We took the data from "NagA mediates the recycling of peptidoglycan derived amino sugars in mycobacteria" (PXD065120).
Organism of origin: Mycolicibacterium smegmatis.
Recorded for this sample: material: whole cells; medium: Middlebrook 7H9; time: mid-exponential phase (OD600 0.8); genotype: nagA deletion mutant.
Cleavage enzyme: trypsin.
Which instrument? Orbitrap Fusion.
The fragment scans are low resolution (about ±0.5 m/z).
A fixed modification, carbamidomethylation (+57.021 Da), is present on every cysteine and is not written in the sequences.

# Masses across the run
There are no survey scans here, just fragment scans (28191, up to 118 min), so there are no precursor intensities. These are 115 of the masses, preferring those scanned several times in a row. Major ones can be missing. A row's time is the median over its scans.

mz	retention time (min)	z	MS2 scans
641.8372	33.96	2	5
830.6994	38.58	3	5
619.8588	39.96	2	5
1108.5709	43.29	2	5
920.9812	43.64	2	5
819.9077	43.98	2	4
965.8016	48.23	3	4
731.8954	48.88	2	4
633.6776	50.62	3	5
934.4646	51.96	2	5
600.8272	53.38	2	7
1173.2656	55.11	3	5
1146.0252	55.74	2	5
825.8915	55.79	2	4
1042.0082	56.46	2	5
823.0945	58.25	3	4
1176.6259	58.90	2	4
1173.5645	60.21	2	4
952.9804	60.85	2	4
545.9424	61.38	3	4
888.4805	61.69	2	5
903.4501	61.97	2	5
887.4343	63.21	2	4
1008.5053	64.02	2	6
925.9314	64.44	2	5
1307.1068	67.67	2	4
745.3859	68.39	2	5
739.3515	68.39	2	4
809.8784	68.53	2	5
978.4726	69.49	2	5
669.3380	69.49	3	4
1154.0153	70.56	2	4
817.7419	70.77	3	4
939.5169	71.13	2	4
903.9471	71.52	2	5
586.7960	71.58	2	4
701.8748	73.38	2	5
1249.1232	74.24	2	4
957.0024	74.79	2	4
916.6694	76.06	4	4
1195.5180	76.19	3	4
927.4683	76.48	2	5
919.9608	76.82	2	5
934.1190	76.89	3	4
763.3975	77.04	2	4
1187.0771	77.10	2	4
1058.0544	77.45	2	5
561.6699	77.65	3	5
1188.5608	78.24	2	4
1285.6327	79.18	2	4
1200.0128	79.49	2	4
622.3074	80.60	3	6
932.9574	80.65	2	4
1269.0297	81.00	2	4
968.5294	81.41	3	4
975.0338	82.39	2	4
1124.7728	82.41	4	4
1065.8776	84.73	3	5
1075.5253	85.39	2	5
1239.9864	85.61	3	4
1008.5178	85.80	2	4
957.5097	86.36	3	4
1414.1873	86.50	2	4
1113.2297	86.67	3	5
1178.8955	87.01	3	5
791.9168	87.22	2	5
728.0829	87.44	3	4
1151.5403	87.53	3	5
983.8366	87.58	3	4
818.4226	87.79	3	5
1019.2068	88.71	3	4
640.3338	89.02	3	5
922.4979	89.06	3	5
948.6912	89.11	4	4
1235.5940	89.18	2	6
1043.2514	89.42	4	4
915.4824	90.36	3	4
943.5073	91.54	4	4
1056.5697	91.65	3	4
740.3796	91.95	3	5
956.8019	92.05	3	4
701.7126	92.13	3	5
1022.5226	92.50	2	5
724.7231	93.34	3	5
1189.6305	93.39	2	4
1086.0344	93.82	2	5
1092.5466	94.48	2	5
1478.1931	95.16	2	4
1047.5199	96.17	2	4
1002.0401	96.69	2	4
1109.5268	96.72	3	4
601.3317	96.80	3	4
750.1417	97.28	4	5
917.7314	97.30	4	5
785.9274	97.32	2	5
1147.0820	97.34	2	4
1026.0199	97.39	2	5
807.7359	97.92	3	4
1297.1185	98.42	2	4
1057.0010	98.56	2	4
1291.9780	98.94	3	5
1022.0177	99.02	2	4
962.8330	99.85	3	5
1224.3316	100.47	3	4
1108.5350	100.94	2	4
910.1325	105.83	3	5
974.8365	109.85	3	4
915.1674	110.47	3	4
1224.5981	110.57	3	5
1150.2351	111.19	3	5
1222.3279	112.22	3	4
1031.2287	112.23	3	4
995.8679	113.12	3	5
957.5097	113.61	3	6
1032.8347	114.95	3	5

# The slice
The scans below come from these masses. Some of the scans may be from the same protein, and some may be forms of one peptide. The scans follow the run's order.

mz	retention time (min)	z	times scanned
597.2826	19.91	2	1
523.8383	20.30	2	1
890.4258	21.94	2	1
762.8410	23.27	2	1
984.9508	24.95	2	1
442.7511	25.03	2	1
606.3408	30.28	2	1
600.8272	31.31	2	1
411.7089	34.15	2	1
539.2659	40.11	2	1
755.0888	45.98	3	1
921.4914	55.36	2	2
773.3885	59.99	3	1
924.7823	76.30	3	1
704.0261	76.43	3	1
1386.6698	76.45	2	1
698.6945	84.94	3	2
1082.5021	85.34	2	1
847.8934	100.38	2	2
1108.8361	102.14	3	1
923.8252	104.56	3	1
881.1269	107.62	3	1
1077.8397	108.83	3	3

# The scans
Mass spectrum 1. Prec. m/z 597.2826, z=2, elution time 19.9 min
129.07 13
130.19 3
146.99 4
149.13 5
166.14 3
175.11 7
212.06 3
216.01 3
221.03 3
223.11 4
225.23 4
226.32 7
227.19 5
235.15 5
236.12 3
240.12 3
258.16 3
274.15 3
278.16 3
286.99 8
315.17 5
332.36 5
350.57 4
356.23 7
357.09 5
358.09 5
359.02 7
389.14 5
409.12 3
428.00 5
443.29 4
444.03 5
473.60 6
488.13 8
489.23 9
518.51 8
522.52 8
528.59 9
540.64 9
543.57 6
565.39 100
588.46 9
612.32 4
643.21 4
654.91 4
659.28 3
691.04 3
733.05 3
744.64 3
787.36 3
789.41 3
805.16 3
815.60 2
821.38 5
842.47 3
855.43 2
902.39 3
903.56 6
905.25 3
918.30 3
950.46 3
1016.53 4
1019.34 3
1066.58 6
Peptide call: EQM(ox)RDELTR 0.90
Protein: Threonine--tRNA ligase (thrS, A0QWG2)
Peaks accounted for: y1 (175.11); y3 (389.14); y4 (518.51); y6 (789.41); b6 (805.16); b8 (1019.34); b2-H2O (240.12); b5-NH3 (659.28); b6-H2O (787.36); parent-H2O 2+ (588.46)

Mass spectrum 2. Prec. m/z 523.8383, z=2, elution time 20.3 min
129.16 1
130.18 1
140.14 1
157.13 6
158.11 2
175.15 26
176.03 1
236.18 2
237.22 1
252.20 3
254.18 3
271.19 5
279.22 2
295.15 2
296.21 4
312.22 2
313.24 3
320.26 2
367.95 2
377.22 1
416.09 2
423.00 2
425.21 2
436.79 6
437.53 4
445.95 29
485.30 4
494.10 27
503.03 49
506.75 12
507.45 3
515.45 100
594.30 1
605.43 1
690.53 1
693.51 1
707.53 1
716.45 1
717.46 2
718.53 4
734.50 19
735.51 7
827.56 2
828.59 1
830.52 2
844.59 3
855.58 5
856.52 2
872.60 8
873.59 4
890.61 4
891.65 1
Peptide call: RRPVLIHR 0.99
Protein: Threonine--tRNA ligase (thrS, A0QWG2)
Peaks accounted for: y1 (175.15); y2 (312.22); y6 (734.50); y7 (890.61); y7 2+ (445.95); b2 (313.24); b6 (735.51); b7 (872.60); y1-H2O (157.13); b2-NH3 (296.21); b6-NH3 (718.53); b7-NH3 (855.58); a7 (844.59); b7-NH3 iso1 (856.52); y7 iso1 (891.65)

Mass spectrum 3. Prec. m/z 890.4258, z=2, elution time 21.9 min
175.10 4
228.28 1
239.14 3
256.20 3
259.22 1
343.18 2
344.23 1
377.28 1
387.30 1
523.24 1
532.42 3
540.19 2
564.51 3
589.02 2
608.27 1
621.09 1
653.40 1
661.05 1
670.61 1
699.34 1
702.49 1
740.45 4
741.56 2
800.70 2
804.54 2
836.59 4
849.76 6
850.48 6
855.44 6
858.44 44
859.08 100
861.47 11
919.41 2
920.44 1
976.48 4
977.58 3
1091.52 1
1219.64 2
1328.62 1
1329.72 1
Peptide call: VRGM(ox)TQDDAHIYTTR 0.90
Protein: Threonine--tRNA ligase (thrS, A0QWG2)
Peaks accounted for: y1 (175.10); y5 (653.40); y7 (861.47); y8 (976.48); b2 (256.20); b7 (804.54); b8 (919.41); b10 2+ (564.51); b2-NH3 (239.14); b8 iso1 (920.44); y8 iso1 (977.58)

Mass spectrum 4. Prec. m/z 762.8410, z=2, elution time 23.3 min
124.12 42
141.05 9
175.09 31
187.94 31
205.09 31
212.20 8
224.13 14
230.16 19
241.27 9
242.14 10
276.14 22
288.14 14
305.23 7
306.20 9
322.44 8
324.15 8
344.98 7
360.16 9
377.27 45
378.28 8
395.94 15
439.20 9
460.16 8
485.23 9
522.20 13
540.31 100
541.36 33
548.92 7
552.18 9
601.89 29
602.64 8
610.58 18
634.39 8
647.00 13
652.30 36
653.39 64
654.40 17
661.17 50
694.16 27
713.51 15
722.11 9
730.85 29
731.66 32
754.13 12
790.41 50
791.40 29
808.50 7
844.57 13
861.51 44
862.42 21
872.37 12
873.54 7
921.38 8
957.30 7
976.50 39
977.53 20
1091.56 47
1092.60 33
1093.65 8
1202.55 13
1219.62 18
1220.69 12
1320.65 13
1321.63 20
Compared with scan 3, the neutral mass is about 255.17 Da lighter. Recurring here: scan 3's y1, y5, y7 and y8.
Peptide call: GM(ox)TQDDAHIYTTR 0.99
Protein: Threonine--tRNA ligase (thrS, A0QWG2)
Peaks accounted for: y1 (175.09); y2 (276.14); y3 (377.27); y4 (540.31); y5 (653.39); y6 (790.41); y6 2+ (395.94); y7 (861.51); y8 (976.50); y9 (1091.56); y10 (1219.62); y10 2+ (610.58); y11 (1320.65); y11 2+ (661.17); b2 (205.09); b3 (306.20); b8 (872.37); y3-NH3 (360.16); y4-H2O (522.20); y10-NH3 (1202.55); b3-H2O (288.14); a9 (957.30); parent-H2O 2+ (754.13); y3 iso1 (378.28); y4 iso1 (541.36); y5 iso1 (654.40); y6 iso1 (791.40); y7 iso1 (862.42); b8 iso1 (873.54); y8 iso1 (977.53); y9 iso1 (1092.60); y10 iso1 (1220.69)

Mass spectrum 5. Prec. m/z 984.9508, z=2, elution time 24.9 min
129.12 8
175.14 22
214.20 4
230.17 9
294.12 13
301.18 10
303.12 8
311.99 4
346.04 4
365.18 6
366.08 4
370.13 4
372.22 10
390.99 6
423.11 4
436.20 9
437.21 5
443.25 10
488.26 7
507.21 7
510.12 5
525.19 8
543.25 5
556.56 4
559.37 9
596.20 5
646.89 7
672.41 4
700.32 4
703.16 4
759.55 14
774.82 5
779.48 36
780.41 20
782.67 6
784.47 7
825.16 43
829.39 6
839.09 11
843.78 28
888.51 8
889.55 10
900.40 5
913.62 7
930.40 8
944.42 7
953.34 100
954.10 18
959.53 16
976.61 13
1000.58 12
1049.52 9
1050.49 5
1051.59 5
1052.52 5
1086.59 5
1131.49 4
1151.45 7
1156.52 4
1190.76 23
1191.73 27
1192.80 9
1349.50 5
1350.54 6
Peptide call: unidentified

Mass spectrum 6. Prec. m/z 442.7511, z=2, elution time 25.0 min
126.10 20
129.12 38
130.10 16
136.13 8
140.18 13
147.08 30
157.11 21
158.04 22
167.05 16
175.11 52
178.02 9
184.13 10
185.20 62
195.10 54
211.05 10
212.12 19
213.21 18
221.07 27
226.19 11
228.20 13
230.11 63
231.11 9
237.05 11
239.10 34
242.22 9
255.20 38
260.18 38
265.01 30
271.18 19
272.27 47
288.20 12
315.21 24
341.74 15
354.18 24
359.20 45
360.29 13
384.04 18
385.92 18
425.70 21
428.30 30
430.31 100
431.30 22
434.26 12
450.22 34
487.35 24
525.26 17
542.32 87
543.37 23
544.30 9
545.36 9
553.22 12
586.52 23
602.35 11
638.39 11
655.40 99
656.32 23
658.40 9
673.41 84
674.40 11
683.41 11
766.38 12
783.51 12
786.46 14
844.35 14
Peptide call: TQINGVPR 0.99
Protein: Threonine--tRNA ligase (thrS, A0QWG2)
Peaks accounted for: y1 (175.11); y2 (272.27); y4 (428.30); y5 (542.32); y6 (655.40); y7 (783.51); b2 (230.11); y1-H2O (157.11); y2-NH3 (255.20); y3-NH3 (354.18); y5-NH3 (525.26); y6-NH3 (638.39); y7-NH3 (766.38); b2-H2O (212.12); a3 (315.21); y5 iso1 (543.37); y6 iso1 (656.32)

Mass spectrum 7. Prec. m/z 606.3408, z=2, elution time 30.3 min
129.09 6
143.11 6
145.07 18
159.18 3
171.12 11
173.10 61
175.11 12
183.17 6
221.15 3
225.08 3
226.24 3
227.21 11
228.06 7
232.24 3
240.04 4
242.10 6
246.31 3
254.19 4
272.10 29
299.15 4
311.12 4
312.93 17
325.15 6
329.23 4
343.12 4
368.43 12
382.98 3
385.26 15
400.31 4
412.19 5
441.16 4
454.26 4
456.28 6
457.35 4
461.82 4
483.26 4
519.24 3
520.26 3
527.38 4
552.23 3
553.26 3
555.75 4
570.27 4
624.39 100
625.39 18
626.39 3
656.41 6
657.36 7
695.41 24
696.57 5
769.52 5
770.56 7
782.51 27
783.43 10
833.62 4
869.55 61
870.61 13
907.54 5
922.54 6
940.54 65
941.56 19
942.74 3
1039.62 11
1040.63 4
Peptide call: TAVASSAPAAPIR 0.99
Protein: Threonine--tRNA ligase (thrS, A0QWG2)
Peaks accounted for: y1 (175.11); y3 (385.26); y4 (456.28); y5 (527.38); y6 (624.39); y6 2+ (312.93); y7 (695.41); y8 (782.51); y9 (869.55); y10 (940.54); y11 (1039.62); b2 (173.10); b3 (272.10); b4 (343.12); y10-H2O (922.54); b3-H2O (254.19); b4-H2O (325.15); b5-H2O (412.19); b7-H2O (570.27); a2 (145.07); a8 (657.36); y6 iso1 (625.39); y7 iso1 (696.57); y8 iso1 (783.43); y9 iso1 (870.61); y10 iso1 (941.56); y11 iso1 (1040.63)

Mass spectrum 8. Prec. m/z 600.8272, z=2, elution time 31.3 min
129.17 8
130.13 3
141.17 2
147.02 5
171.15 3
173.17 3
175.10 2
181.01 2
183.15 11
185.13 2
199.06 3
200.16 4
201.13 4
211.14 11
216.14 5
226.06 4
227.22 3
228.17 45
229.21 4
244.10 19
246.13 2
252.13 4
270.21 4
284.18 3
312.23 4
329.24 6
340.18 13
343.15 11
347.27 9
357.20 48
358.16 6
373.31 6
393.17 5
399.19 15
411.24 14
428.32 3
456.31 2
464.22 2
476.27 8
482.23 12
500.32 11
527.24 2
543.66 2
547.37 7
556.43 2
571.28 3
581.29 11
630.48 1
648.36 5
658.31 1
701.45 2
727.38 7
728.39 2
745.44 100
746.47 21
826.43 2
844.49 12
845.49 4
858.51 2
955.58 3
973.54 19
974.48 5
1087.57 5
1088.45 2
Peptide call: INEVPTAETVK 0.99
Protein: Threonine--tRNA ligase (thrS, A0QWG2)
Peaks accounted for: y1 (147.02); y2 (246.13); y3 (347.27); y4 (476.27); y5 (547.37); y6 (648.36); y7 (745.44); y7 2+ (373.31); y8 (844.49); y9 (973.54); y10 (1087.57); b2 (228.17); b3 (357.20); b4 (456.31); y1-H2O (129.17); y7-H2O (727.38); b2-NH3 (211.14); b3-NH3 (340.18); a2 (200.16); a4 (428.32); b3 iso1 (358.16); y7 iso1 (746.47); y8 iso1 (845.49); y9 iso1 (974.48); y10 iso1 (1088.45)

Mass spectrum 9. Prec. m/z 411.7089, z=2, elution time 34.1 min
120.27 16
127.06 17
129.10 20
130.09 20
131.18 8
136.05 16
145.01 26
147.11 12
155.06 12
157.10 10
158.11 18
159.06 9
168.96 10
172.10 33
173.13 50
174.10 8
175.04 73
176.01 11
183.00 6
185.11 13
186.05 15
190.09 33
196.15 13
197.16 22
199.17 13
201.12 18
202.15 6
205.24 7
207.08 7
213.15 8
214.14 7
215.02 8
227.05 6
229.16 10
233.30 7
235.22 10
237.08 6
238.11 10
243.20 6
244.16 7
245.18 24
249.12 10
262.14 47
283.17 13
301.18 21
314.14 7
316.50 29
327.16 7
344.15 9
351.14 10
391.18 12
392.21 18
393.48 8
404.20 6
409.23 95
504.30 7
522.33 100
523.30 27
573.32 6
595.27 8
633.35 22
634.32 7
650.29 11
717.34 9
Peptide call: DGQLFSR 0.99
Protein: Threonine--tRNA ligase (thrS, A0QWG2)
Peaks accounted for: y1 (175.04); y2 (262.14); y3 (409.23); y4 (522.33); y5 (650.29); b2 (173.13); b3 (301.18); y1-H2O (157.10); y1-NH3 (158.11); y2-H2O (244.16); y2-NH3 (245.18); y3-H2O (391.18); y3-NH3 (392.21); y4-H2O (504.30); y5-NH3 (633.35); b2-H2O (155.06); b3-H2O (283.17); a2 (145.01); y4 iso1 (523.30); y5-NH3 iso1 (634.32)

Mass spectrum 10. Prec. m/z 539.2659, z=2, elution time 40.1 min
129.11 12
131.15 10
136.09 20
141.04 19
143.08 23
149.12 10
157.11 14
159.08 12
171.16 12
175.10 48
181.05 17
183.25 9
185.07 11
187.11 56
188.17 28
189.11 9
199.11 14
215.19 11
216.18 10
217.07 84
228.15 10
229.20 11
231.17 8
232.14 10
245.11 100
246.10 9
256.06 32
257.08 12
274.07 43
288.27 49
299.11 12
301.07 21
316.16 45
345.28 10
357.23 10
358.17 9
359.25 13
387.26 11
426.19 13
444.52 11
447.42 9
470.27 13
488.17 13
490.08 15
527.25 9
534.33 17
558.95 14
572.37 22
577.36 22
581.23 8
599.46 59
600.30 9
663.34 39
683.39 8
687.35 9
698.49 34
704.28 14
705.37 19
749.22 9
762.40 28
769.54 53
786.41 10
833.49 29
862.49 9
Peptide call: DEAVEM(ox)IVR 0.99
Protein: Threonine--tRNA ligase (thrS, A0QWG2)
Peaks accounted for: y1 (175.10); y2 (274.07); y3 (387.26); y4 (534.33); y5 (663.34); y6 (762.40); y7 (833.49); b2 (245.11); b3 (316.16); y1-H2O (157.11); b7-H2O (786.41); a2 (217.07); a3 (288.27)

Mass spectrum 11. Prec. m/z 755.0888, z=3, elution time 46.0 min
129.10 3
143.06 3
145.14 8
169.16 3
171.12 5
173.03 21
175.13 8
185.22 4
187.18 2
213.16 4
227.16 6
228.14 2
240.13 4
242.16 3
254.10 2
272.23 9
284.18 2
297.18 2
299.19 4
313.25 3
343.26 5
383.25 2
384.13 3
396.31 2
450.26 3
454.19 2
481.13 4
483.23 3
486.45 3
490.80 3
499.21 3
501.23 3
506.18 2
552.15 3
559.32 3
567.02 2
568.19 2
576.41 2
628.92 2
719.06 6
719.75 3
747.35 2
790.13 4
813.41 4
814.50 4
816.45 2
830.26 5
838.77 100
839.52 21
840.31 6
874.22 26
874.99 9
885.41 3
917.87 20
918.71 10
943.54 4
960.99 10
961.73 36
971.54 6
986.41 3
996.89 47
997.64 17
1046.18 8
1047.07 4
Against scan 7, this peptide measures about 1051.58 Da heavier. Recurring here: that scan's b2, b3, b4 and y1. Shifted by that mass, divided by the ion's charge: that scan's y6 2+ to 838.77 (y18 2+ here).
Peptide call: TAVASSAPAAPIRVPAGTTAGAAVR 0.90
Protein: Threonine--tRNA ligase (thrS, A0QWG2)
Peaks accounted for: y1 (175.13); y11 (971.54); y15 2+ (719.06); y17 2+ (790.13); y18 2+ (838.77); y19 2+ (874.22); y20 2+ (917.87); y21 2+ (960.99); y22 2+ (996.89); y23 2+ (1046.18); b2 (173.03); b3 (272.23); b4 (343.26); a2 (145.14)

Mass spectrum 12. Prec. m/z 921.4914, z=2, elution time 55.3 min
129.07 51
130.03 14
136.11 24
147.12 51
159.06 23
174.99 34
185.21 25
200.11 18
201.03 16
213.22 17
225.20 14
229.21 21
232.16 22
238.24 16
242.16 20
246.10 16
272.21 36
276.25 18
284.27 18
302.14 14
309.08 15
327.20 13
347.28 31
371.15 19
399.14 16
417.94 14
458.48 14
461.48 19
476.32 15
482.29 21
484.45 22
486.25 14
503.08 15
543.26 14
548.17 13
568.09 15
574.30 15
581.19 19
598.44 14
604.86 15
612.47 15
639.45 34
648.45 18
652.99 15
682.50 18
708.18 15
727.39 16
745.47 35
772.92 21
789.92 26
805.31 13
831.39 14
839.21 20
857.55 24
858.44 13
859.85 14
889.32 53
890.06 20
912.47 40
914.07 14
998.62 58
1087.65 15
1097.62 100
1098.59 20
Against scan 8, the neutral mass is about 641.33 Da heavier. Recurring here: that scan's y1, y2, y3, y4, y6, y7 and y10. Moved by the same mass: that scan's b3 to 998.62 (b8 here), b4 to 1097.62 (b9 here).
Peptide call: WIADRINEVPTAETVK 0.99
Protein: Threonine--tRNA ligase (thrS, A0QWG2)
Peaks accounted for: y1 (147.12); y2 (246.10); y3 (347.28); y4 (476.32); y6 (648.45); y7 (745.47); y10 (1087.65); b3 (371.15); b4 (486.25); b8 (998.62); b9 (1097.62); y1-H2O (129.07); y2-NH3 (229.21); a2 (272.21); parent-H2O 2+ (912.47); b9 iso1 (1098.59)

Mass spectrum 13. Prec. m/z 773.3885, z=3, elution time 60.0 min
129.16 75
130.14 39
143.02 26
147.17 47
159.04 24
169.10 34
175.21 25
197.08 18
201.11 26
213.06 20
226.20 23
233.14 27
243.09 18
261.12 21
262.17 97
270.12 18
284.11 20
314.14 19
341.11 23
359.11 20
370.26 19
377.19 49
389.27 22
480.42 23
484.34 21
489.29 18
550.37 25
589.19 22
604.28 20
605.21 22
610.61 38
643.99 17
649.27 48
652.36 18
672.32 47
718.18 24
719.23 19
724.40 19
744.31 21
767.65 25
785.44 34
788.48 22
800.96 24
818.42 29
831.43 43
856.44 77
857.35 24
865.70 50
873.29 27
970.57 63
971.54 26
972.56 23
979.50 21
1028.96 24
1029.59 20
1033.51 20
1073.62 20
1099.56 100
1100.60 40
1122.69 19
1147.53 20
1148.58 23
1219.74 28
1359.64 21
Peptide call: DAAREELANEPYKLELVDDK 0.99
Protein: Threonine--tRNA ligase (thrS, A0QWG2)
Peaks accounted for: y1 (147.17); y2 (262.17); y3 (377.19); y7 (831.43); y8 2+ (480.42); y9 (1122.69); y10 (1219.74); y10 2+ (610.61); b6 (672.32); b7 (785.44); b8 (856.44); b9 (970.57); b10 (1099.56); b10 2+ (550.37); b12 (1359.64); b13 2+ (744.31); b14 2+ (800.96); b15 2+ (865.70); b18 2+ (1028.96); y1-H2O (129.16); b2-H2O (169.10); a2 (159.04); b8 iso1 (857.35); b10 iso1 (1100.60)

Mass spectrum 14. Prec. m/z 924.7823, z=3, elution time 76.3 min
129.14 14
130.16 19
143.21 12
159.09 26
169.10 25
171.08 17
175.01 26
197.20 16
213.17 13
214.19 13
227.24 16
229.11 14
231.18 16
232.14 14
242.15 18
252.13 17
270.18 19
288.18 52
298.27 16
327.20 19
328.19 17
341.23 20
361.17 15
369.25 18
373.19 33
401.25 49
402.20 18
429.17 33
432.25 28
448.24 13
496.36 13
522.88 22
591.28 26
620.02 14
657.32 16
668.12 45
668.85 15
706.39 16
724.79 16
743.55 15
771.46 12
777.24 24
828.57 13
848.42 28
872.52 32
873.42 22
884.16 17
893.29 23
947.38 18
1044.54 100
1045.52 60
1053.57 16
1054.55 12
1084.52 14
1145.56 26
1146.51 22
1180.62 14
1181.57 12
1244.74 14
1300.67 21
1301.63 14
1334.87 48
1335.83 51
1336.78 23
Peptide call: LRDLSWTPDTDVEVTPVAADTEEGR 0.99
Protein: Threonine--tRNA ligase (thrS, A0QWG2)
Peaks accounted for: y1 (175.01); y2 (232.14); y3 (361.17); y5 (591.28); y6 (706.39); y7 (777.24); y8 (848.42); y9 (947.38); y10 (1044.54); y10 2+ (522.88); y11 (1145.56); y12 (1244.74); b2 (270.18); b6 (771.46); b7 (872.52); b9 (1084.52); b11 (1300.67); y2-H2O (214.19); a2 (242.15); immonium W (159.09); b7 iso1 (873.42); y10 iso1 (1045.52); y11 iso1 (1146.51); b11 iso1 (1301.63)

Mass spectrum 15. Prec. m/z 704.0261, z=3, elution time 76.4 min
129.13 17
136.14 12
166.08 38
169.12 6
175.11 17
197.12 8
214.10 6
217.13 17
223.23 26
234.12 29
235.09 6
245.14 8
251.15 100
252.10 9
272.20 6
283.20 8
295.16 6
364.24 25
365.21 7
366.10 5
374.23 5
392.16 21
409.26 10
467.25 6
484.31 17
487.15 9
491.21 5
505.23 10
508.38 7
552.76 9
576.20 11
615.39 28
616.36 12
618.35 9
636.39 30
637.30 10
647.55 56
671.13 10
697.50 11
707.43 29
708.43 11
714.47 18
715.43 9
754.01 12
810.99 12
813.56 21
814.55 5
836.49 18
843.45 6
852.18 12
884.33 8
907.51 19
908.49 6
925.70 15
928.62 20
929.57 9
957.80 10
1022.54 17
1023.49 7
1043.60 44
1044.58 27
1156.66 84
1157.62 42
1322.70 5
Peptide call: VPFM(ox)LLAGDKDAEAGAVSFR 0.99
Protein: Threonine--tRNA ligase (thrS, A0QWG2)
Peaks accounted for: y1 (175.11); y3 (409.26); y4 (508.38); y6 (636.39); y7 (707.43); y8 (836.49); y9 (907.51); y10 (1022.54); y11 2+ (576.20); y13 (1322.70); y14 2+ (697.50); y15 2+ (754.01); y17 2+ (884.33); y18 2+ (957.80); y19 3+ (671.13); b2 (197.12); y3-NH3 (392.16); y6-H2O (618.35); a2 (169.12); y6 iso1 (637.30); y7 iso1 (708.43); y9 iso1 (908.49); y10 iso1 (1023.49)

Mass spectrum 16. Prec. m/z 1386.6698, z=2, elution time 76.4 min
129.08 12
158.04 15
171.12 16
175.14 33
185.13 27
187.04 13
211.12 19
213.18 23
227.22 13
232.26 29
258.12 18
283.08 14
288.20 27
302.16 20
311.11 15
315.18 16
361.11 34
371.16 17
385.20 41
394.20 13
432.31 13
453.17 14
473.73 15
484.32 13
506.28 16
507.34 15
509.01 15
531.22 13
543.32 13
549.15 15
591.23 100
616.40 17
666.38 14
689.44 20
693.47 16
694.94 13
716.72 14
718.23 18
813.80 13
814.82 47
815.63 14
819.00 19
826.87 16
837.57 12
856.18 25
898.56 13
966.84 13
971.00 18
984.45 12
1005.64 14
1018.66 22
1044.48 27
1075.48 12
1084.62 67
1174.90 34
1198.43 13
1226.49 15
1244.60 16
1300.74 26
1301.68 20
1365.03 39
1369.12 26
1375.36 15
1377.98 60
Same neutral mass as scan 14, at another charge and at about the same time. The peaks in common include that scan's b9, b11, y1, y2, y3, y5, y10 and y12.
Peptide call: LRDLSWTPDTDVEVTPVAADTEEGR 0.90
Protein: Threonine--tRNA ligase (thrS, A0QWG2)
Peaks accounted for: y1 (175.14); y2 (232.26); y3 (361.11); y5 (591.23); y10 (1044.48); y12 (1244.60); b3 (385.20); b9 (1084.62); b11 (1300.74); b14 2+ (814.82); y1-NH3 (158.04); parent-H2O 2+ (1377.98); b11 iso1 (1301.68)

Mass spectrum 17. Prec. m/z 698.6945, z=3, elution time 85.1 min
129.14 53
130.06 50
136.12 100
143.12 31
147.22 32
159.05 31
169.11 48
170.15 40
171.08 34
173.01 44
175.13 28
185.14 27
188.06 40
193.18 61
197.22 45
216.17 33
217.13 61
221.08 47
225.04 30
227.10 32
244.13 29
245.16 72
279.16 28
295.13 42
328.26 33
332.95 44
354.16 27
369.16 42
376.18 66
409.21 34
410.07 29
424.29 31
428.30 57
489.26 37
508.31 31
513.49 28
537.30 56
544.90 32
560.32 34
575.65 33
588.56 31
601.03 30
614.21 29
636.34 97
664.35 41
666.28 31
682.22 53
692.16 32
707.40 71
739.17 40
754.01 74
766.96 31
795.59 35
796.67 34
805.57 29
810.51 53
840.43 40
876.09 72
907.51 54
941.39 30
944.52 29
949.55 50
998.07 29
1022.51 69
Against scan 15, this peptide measures about 15.99 Da lighter. Recurring here: scan 15's y1, y3, y4, y6, y7, y9, y10 and y15 2+. Shifted by that mass, divided by the ion's charge: scan 15's y17 2+ to 876.09, y18 2+ to 949.55.
Peptide call: VPFMLLAGDKDAEAGAVSFR 0.99
Protein: Threonine--tRNA ligase (thrS, A0QWG2)
Peaks accounted for: y1 (175.13); y3 (409.21); y4 (508.31); y6 (636.34); y7 (707.40); y7 2+ (354.16); y9 (907.51); y10 (1022.51); y15 2+ (754.01); y16 2+ (810.51); y17 2+ (876.09); y18 2+ (949.55); y19 2+ (998.07); b2 (197.22); b9 (944.52); a2 (169.11)

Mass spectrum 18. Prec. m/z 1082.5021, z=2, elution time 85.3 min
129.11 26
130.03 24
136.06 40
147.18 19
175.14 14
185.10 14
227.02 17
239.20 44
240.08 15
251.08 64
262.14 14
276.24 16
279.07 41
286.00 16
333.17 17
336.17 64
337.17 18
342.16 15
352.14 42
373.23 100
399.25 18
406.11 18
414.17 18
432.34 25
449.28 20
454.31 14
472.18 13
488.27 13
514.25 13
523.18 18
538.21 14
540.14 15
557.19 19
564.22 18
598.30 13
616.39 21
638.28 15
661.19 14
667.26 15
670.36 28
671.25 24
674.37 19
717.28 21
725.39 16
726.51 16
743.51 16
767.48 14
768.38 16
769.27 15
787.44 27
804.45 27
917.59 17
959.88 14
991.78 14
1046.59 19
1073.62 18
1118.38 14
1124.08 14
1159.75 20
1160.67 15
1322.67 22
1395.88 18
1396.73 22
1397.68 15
Peptide call: DYGLDDYYLELSTKDPEK 0.99
Protein: Threonine--tRNA ligase (thrS, A0QWG2)
Peaks accounted for: y1 (147.18); y2 (276.24); y3 (373.23); y4 (488.27); y5 (616.39); y6 (717.28); y7 (804.45); y8 (917.59); y9 (1046.59); y10 (1159.75); y11 (1322.67); y12 2+ (743.51); b2 (279.07); b3 (336.17); b4 (449.28); b5 (564.22); b9 (1118.38); y1-H2O (129.11); y7-NH3 (787.44); b6-H2O (661.19); a2 (251.08); parent-H2O 2+ (1073.62); immonium Y (136.06); y10 iso1 (1160.67)

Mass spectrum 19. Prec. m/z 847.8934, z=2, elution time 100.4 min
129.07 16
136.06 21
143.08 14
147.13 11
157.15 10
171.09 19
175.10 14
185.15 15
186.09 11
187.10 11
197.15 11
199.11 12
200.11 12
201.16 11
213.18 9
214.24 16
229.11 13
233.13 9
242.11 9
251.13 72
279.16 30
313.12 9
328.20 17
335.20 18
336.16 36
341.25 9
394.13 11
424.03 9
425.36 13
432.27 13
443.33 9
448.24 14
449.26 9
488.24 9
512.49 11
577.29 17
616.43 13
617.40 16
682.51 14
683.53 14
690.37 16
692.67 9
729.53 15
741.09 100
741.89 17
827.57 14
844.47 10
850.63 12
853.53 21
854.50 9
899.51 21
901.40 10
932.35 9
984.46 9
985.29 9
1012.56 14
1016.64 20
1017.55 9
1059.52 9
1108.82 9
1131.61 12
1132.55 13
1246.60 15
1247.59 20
Compared with scan 18, the neutral mass is about 469.22 Da lighter. The peaks in common include scan 18's b2, b3, b4 and y1. Shifted by that mass: that scan's y7 to 335.20 (y3 here), y8 to 448.24 (y4 here), y9 to 577.29 (y5 here), y10 to 690.37 (y6 here), y11 to 853.53 (y7 here).
Peptide call: DYGLDDYYLELSTK 0.99
Protein: Threonine--tRNA ligase (thrS, A0QWG2)
Peaks accounted for: y1 (147.13); y3 (335.20); y4 (448.24); y5 (577.29); y6 (690.37); y7 (853.53); y8 (1016.64); y9 (1131.61); y10 (1246.60); b2 (279.16); b3 (336.16); b4 (449.26); b10 (1247.59); y1-H2O (129.07); a2 (251.13); immonium Y (136.06); y7 iso1 (854.50); y8 iso1 (1017.55)

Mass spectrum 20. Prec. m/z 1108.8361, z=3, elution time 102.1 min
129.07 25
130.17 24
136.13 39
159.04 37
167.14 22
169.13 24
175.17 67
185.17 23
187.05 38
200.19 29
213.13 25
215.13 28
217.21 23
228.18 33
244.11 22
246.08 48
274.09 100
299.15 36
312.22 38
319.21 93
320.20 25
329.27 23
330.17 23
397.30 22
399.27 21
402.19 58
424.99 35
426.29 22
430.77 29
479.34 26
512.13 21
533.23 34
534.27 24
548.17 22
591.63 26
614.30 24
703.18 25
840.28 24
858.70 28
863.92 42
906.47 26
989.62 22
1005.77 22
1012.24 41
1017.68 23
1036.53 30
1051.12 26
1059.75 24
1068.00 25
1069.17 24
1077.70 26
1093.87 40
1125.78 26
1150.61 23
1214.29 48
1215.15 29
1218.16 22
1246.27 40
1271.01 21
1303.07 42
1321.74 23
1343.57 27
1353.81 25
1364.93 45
Peptide call: SWQMSTIQLDFNM(ox)PDRFELEYTAADGSR 0.90
Protein: Threonine--tRNA ligase (thrS, A0QWG2)
Peaks accounted for: y1 (175.17); y3 (319.21); y8 (840.28); y15 2+ (863.92); y18 2+ (1068.00); y19 2+ (1125.78); y21 2+ (1246.27); y22 2+ (1303.07); b2 (274.09); b3 (402.19); b4 (533.23); y2-H2O (244.11); a2 (246.08); immonium Y (136.13); immonium W (159.04)

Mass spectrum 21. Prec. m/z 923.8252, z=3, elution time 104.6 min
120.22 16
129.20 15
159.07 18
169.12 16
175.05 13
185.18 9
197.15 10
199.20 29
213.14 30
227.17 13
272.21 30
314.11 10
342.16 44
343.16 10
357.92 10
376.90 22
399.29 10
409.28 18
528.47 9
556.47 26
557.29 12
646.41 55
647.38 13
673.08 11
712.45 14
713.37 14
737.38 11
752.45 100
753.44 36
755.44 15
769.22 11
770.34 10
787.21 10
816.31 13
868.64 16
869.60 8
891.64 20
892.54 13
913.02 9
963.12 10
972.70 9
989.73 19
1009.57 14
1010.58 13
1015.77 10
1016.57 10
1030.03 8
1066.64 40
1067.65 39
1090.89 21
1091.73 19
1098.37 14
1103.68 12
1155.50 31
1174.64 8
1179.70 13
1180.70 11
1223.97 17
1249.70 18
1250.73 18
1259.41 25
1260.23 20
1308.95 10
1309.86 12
Peptide call: KLGVELDLFSFPDELGSGLPVFHPR 0.99
Protein: Threonine--tRNA ligase (thrS, A0QWG2)
Peaks accounted for: y1 (175.05); y2 (272.21); y3 (409.28); y4 (556.47); y6 (752.45); y6 2+ (376.90); y9 (1009.57); y10 (1066.64); y11 (1179.70); y13 2+ (712.45); b7 (755.44); b8 (868.64); b9 (1015.77); b7-H2O (737.38); b11 or b23 2+ (1249.70); immonium F (120.22); y4 iso1 (557.29); y6 iso1 (753.44); b8 iso1 (869.60); y11 iso1 (1180.70)

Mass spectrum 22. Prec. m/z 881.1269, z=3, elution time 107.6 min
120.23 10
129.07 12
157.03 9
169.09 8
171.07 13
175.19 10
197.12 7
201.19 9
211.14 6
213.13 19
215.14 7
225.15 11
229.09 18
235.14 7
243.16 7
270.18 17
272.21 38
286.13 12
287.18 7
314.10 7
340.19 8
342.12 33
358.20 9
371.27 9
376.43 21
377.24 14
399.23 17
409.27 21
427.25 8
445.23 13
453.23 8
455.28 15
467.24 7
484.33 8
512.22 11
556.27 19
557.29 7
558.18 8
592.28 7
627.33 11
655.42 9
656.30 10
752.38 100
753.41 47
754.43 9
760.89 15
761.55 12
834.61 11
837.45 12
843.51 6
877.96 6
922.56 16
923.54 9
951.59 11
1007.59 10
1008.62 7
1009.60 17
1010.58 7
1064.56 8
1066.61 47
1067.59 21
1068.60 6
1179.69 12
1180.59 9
Against scan 21, this peptide measures about 128.09 Da lighter. Shared peaks include scan 21's y1, y2, y3, y4, y6, y9, y10 and y11. Moved by the same mass: scan 21's b7 to 627.33 (b6 here).
Peptide call: LGVELDLFSFPDELGSGLPVFHPR 0.99
Protein: Threonine--tRNA ligase (thrS, A0QWG2)
Peaks accounted for: y1 (175.19); y2 (272.21); y3 (409.27); y4 (556.27); y5 (655.42); y6 (752.38); y8 (922.56); y9 (1009.60); y10 (1066.61); y11 (1179.69); y14 2+ (760.89); y15 2+ (834.61); y16 2+ (877.96); y17 2+ (951.59); y23 3+ (843.51); b2 (171.07); b3 (270.18); b4 (399.23); b5 (512.22); b6 (627.33); y1-H2O (157.03); a5 (484.33); immonium F (120.23); y4 iso1 (557.29); y6 iso1 (753.41); y8 iso1 (923.54); y9 iso1 (1010.58); y10 iso1 (1067.59); y11 iso1 (1180.59)

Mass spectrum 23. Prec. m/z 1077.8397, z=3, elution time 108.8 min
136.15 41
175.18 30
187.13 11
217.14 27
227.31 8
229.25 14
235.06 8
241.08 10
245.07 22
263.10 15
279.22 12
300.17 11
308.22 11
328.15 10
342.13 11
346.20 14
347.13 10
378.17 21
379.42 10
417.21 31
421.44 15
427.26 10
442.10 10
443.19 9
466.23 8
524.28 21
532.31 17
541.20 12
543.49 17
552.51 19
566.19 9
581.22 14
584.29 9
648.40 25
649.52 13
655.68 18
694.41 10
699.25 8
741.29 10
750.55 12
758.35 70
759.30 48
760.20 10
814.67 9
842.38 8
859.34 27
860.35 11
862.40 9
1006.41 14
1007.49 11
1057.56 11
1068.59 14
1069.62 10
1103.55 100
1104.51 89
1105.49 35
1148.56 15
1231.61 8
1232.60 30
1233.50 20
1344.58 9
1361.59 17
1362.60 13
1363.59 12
Peptide call: LGIGPPITDGFYYDFDVEEPFTPEDLER 0.90
Protein: Threonine--tRNA ligase (thrS, A0QWG2)
Peaks accounted for: y1 (175.18); y3 (417.21); y4 (532.31); y6 (758.35); y7 (859.34); y8 (1006.41); y9 (1103.55); y9 2+ (552.51); y10 (1232.60); y11 (1361.59); b7 (648.40); b11 (1068.59); b12 (1231.61); y6-NH3 (741.29); y7-NH3 (842.38); y11-NH3 (1344.58); immonium Y (136.15); b7 iso1 (649.52); y7 iso1 (860.35); y8 iso1 (1007.49); b11 iso1 (1069.62); y10 iso1 (1233.50); y11 iso1 (1362.60)

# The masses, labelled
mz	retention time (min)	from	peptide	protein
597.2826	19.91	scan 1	EQM(ox)RDELTR	thrS
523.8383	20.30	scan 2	RRPVLIHR	thrS
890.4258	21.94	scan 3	VRGM(ox)TQDDAHIYTTR	thrS
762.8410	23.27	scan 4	GM(ox)TQDDAHIYTTR	thrS
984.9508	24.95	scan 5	no label	-
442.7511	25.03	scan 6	TQINGVPR	thrS
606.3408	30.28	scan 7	TAVASSAPAAPIR	thrS
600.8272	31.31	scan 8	INEVPTAETVK	thrS
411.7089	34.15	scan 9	DGQLFSR	thrS
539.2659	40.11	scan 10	DEAVEM(ox)IVR	thrS
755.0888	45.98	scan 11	TAVASSAPAAPIRVPAGTTAGAAVR	thrS
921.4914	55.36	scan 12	WIADRINEVPTAETVK	thrS
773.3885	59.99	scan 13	DAAREELANEPYKLELVDDK	thrS
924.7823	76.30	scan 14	LRDLSWTPDTDVEVTPVAADTEEGR	thrS
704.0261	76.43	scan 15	VPFM(ox)LLAGDKDAEAGAVSFR	thrS
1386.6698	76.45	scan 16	LRDLSWTPDTDVEVTPVAADTEEGR	thrS
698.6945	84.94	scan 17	VPFMLLAGDKDAEAGAVSFR	thrS
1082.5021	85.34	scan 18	DYGLDDYYLELSTKDPEK	thrS
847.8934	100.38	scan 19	DYGLDDYYLELSTK	thrS
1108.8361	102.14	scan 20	SWQMSTIQLDFNM(ox)PDRFELEYTAADGSR	thrS
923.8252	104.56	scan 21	KLGVELDLFSFPDELGSGLPVFHPR	thrS
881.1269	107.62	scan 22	LGVELDLFSFPDELGSGLPVFHPR	thrS
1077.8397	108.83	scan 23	LGIGPPITDGFYYDFDVEEPFTPEDLER	thrS

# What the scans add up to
- Scans 1, 2, 3, 4, 6, 7, 8, 9, 10, 11, 12, 13, 14, 15, 16, 17, 18, 19, 20, 21, 22 and 23: 20 peptides of Threonine--tRNA ligase (thrS, A0QWG2). These scans cover residues 2-26, 49-73, 97-124, 135-141, 148-167, 264-288, 408-431, 442-459, 510-545, 623-642 and 647-679 of its 684 residues.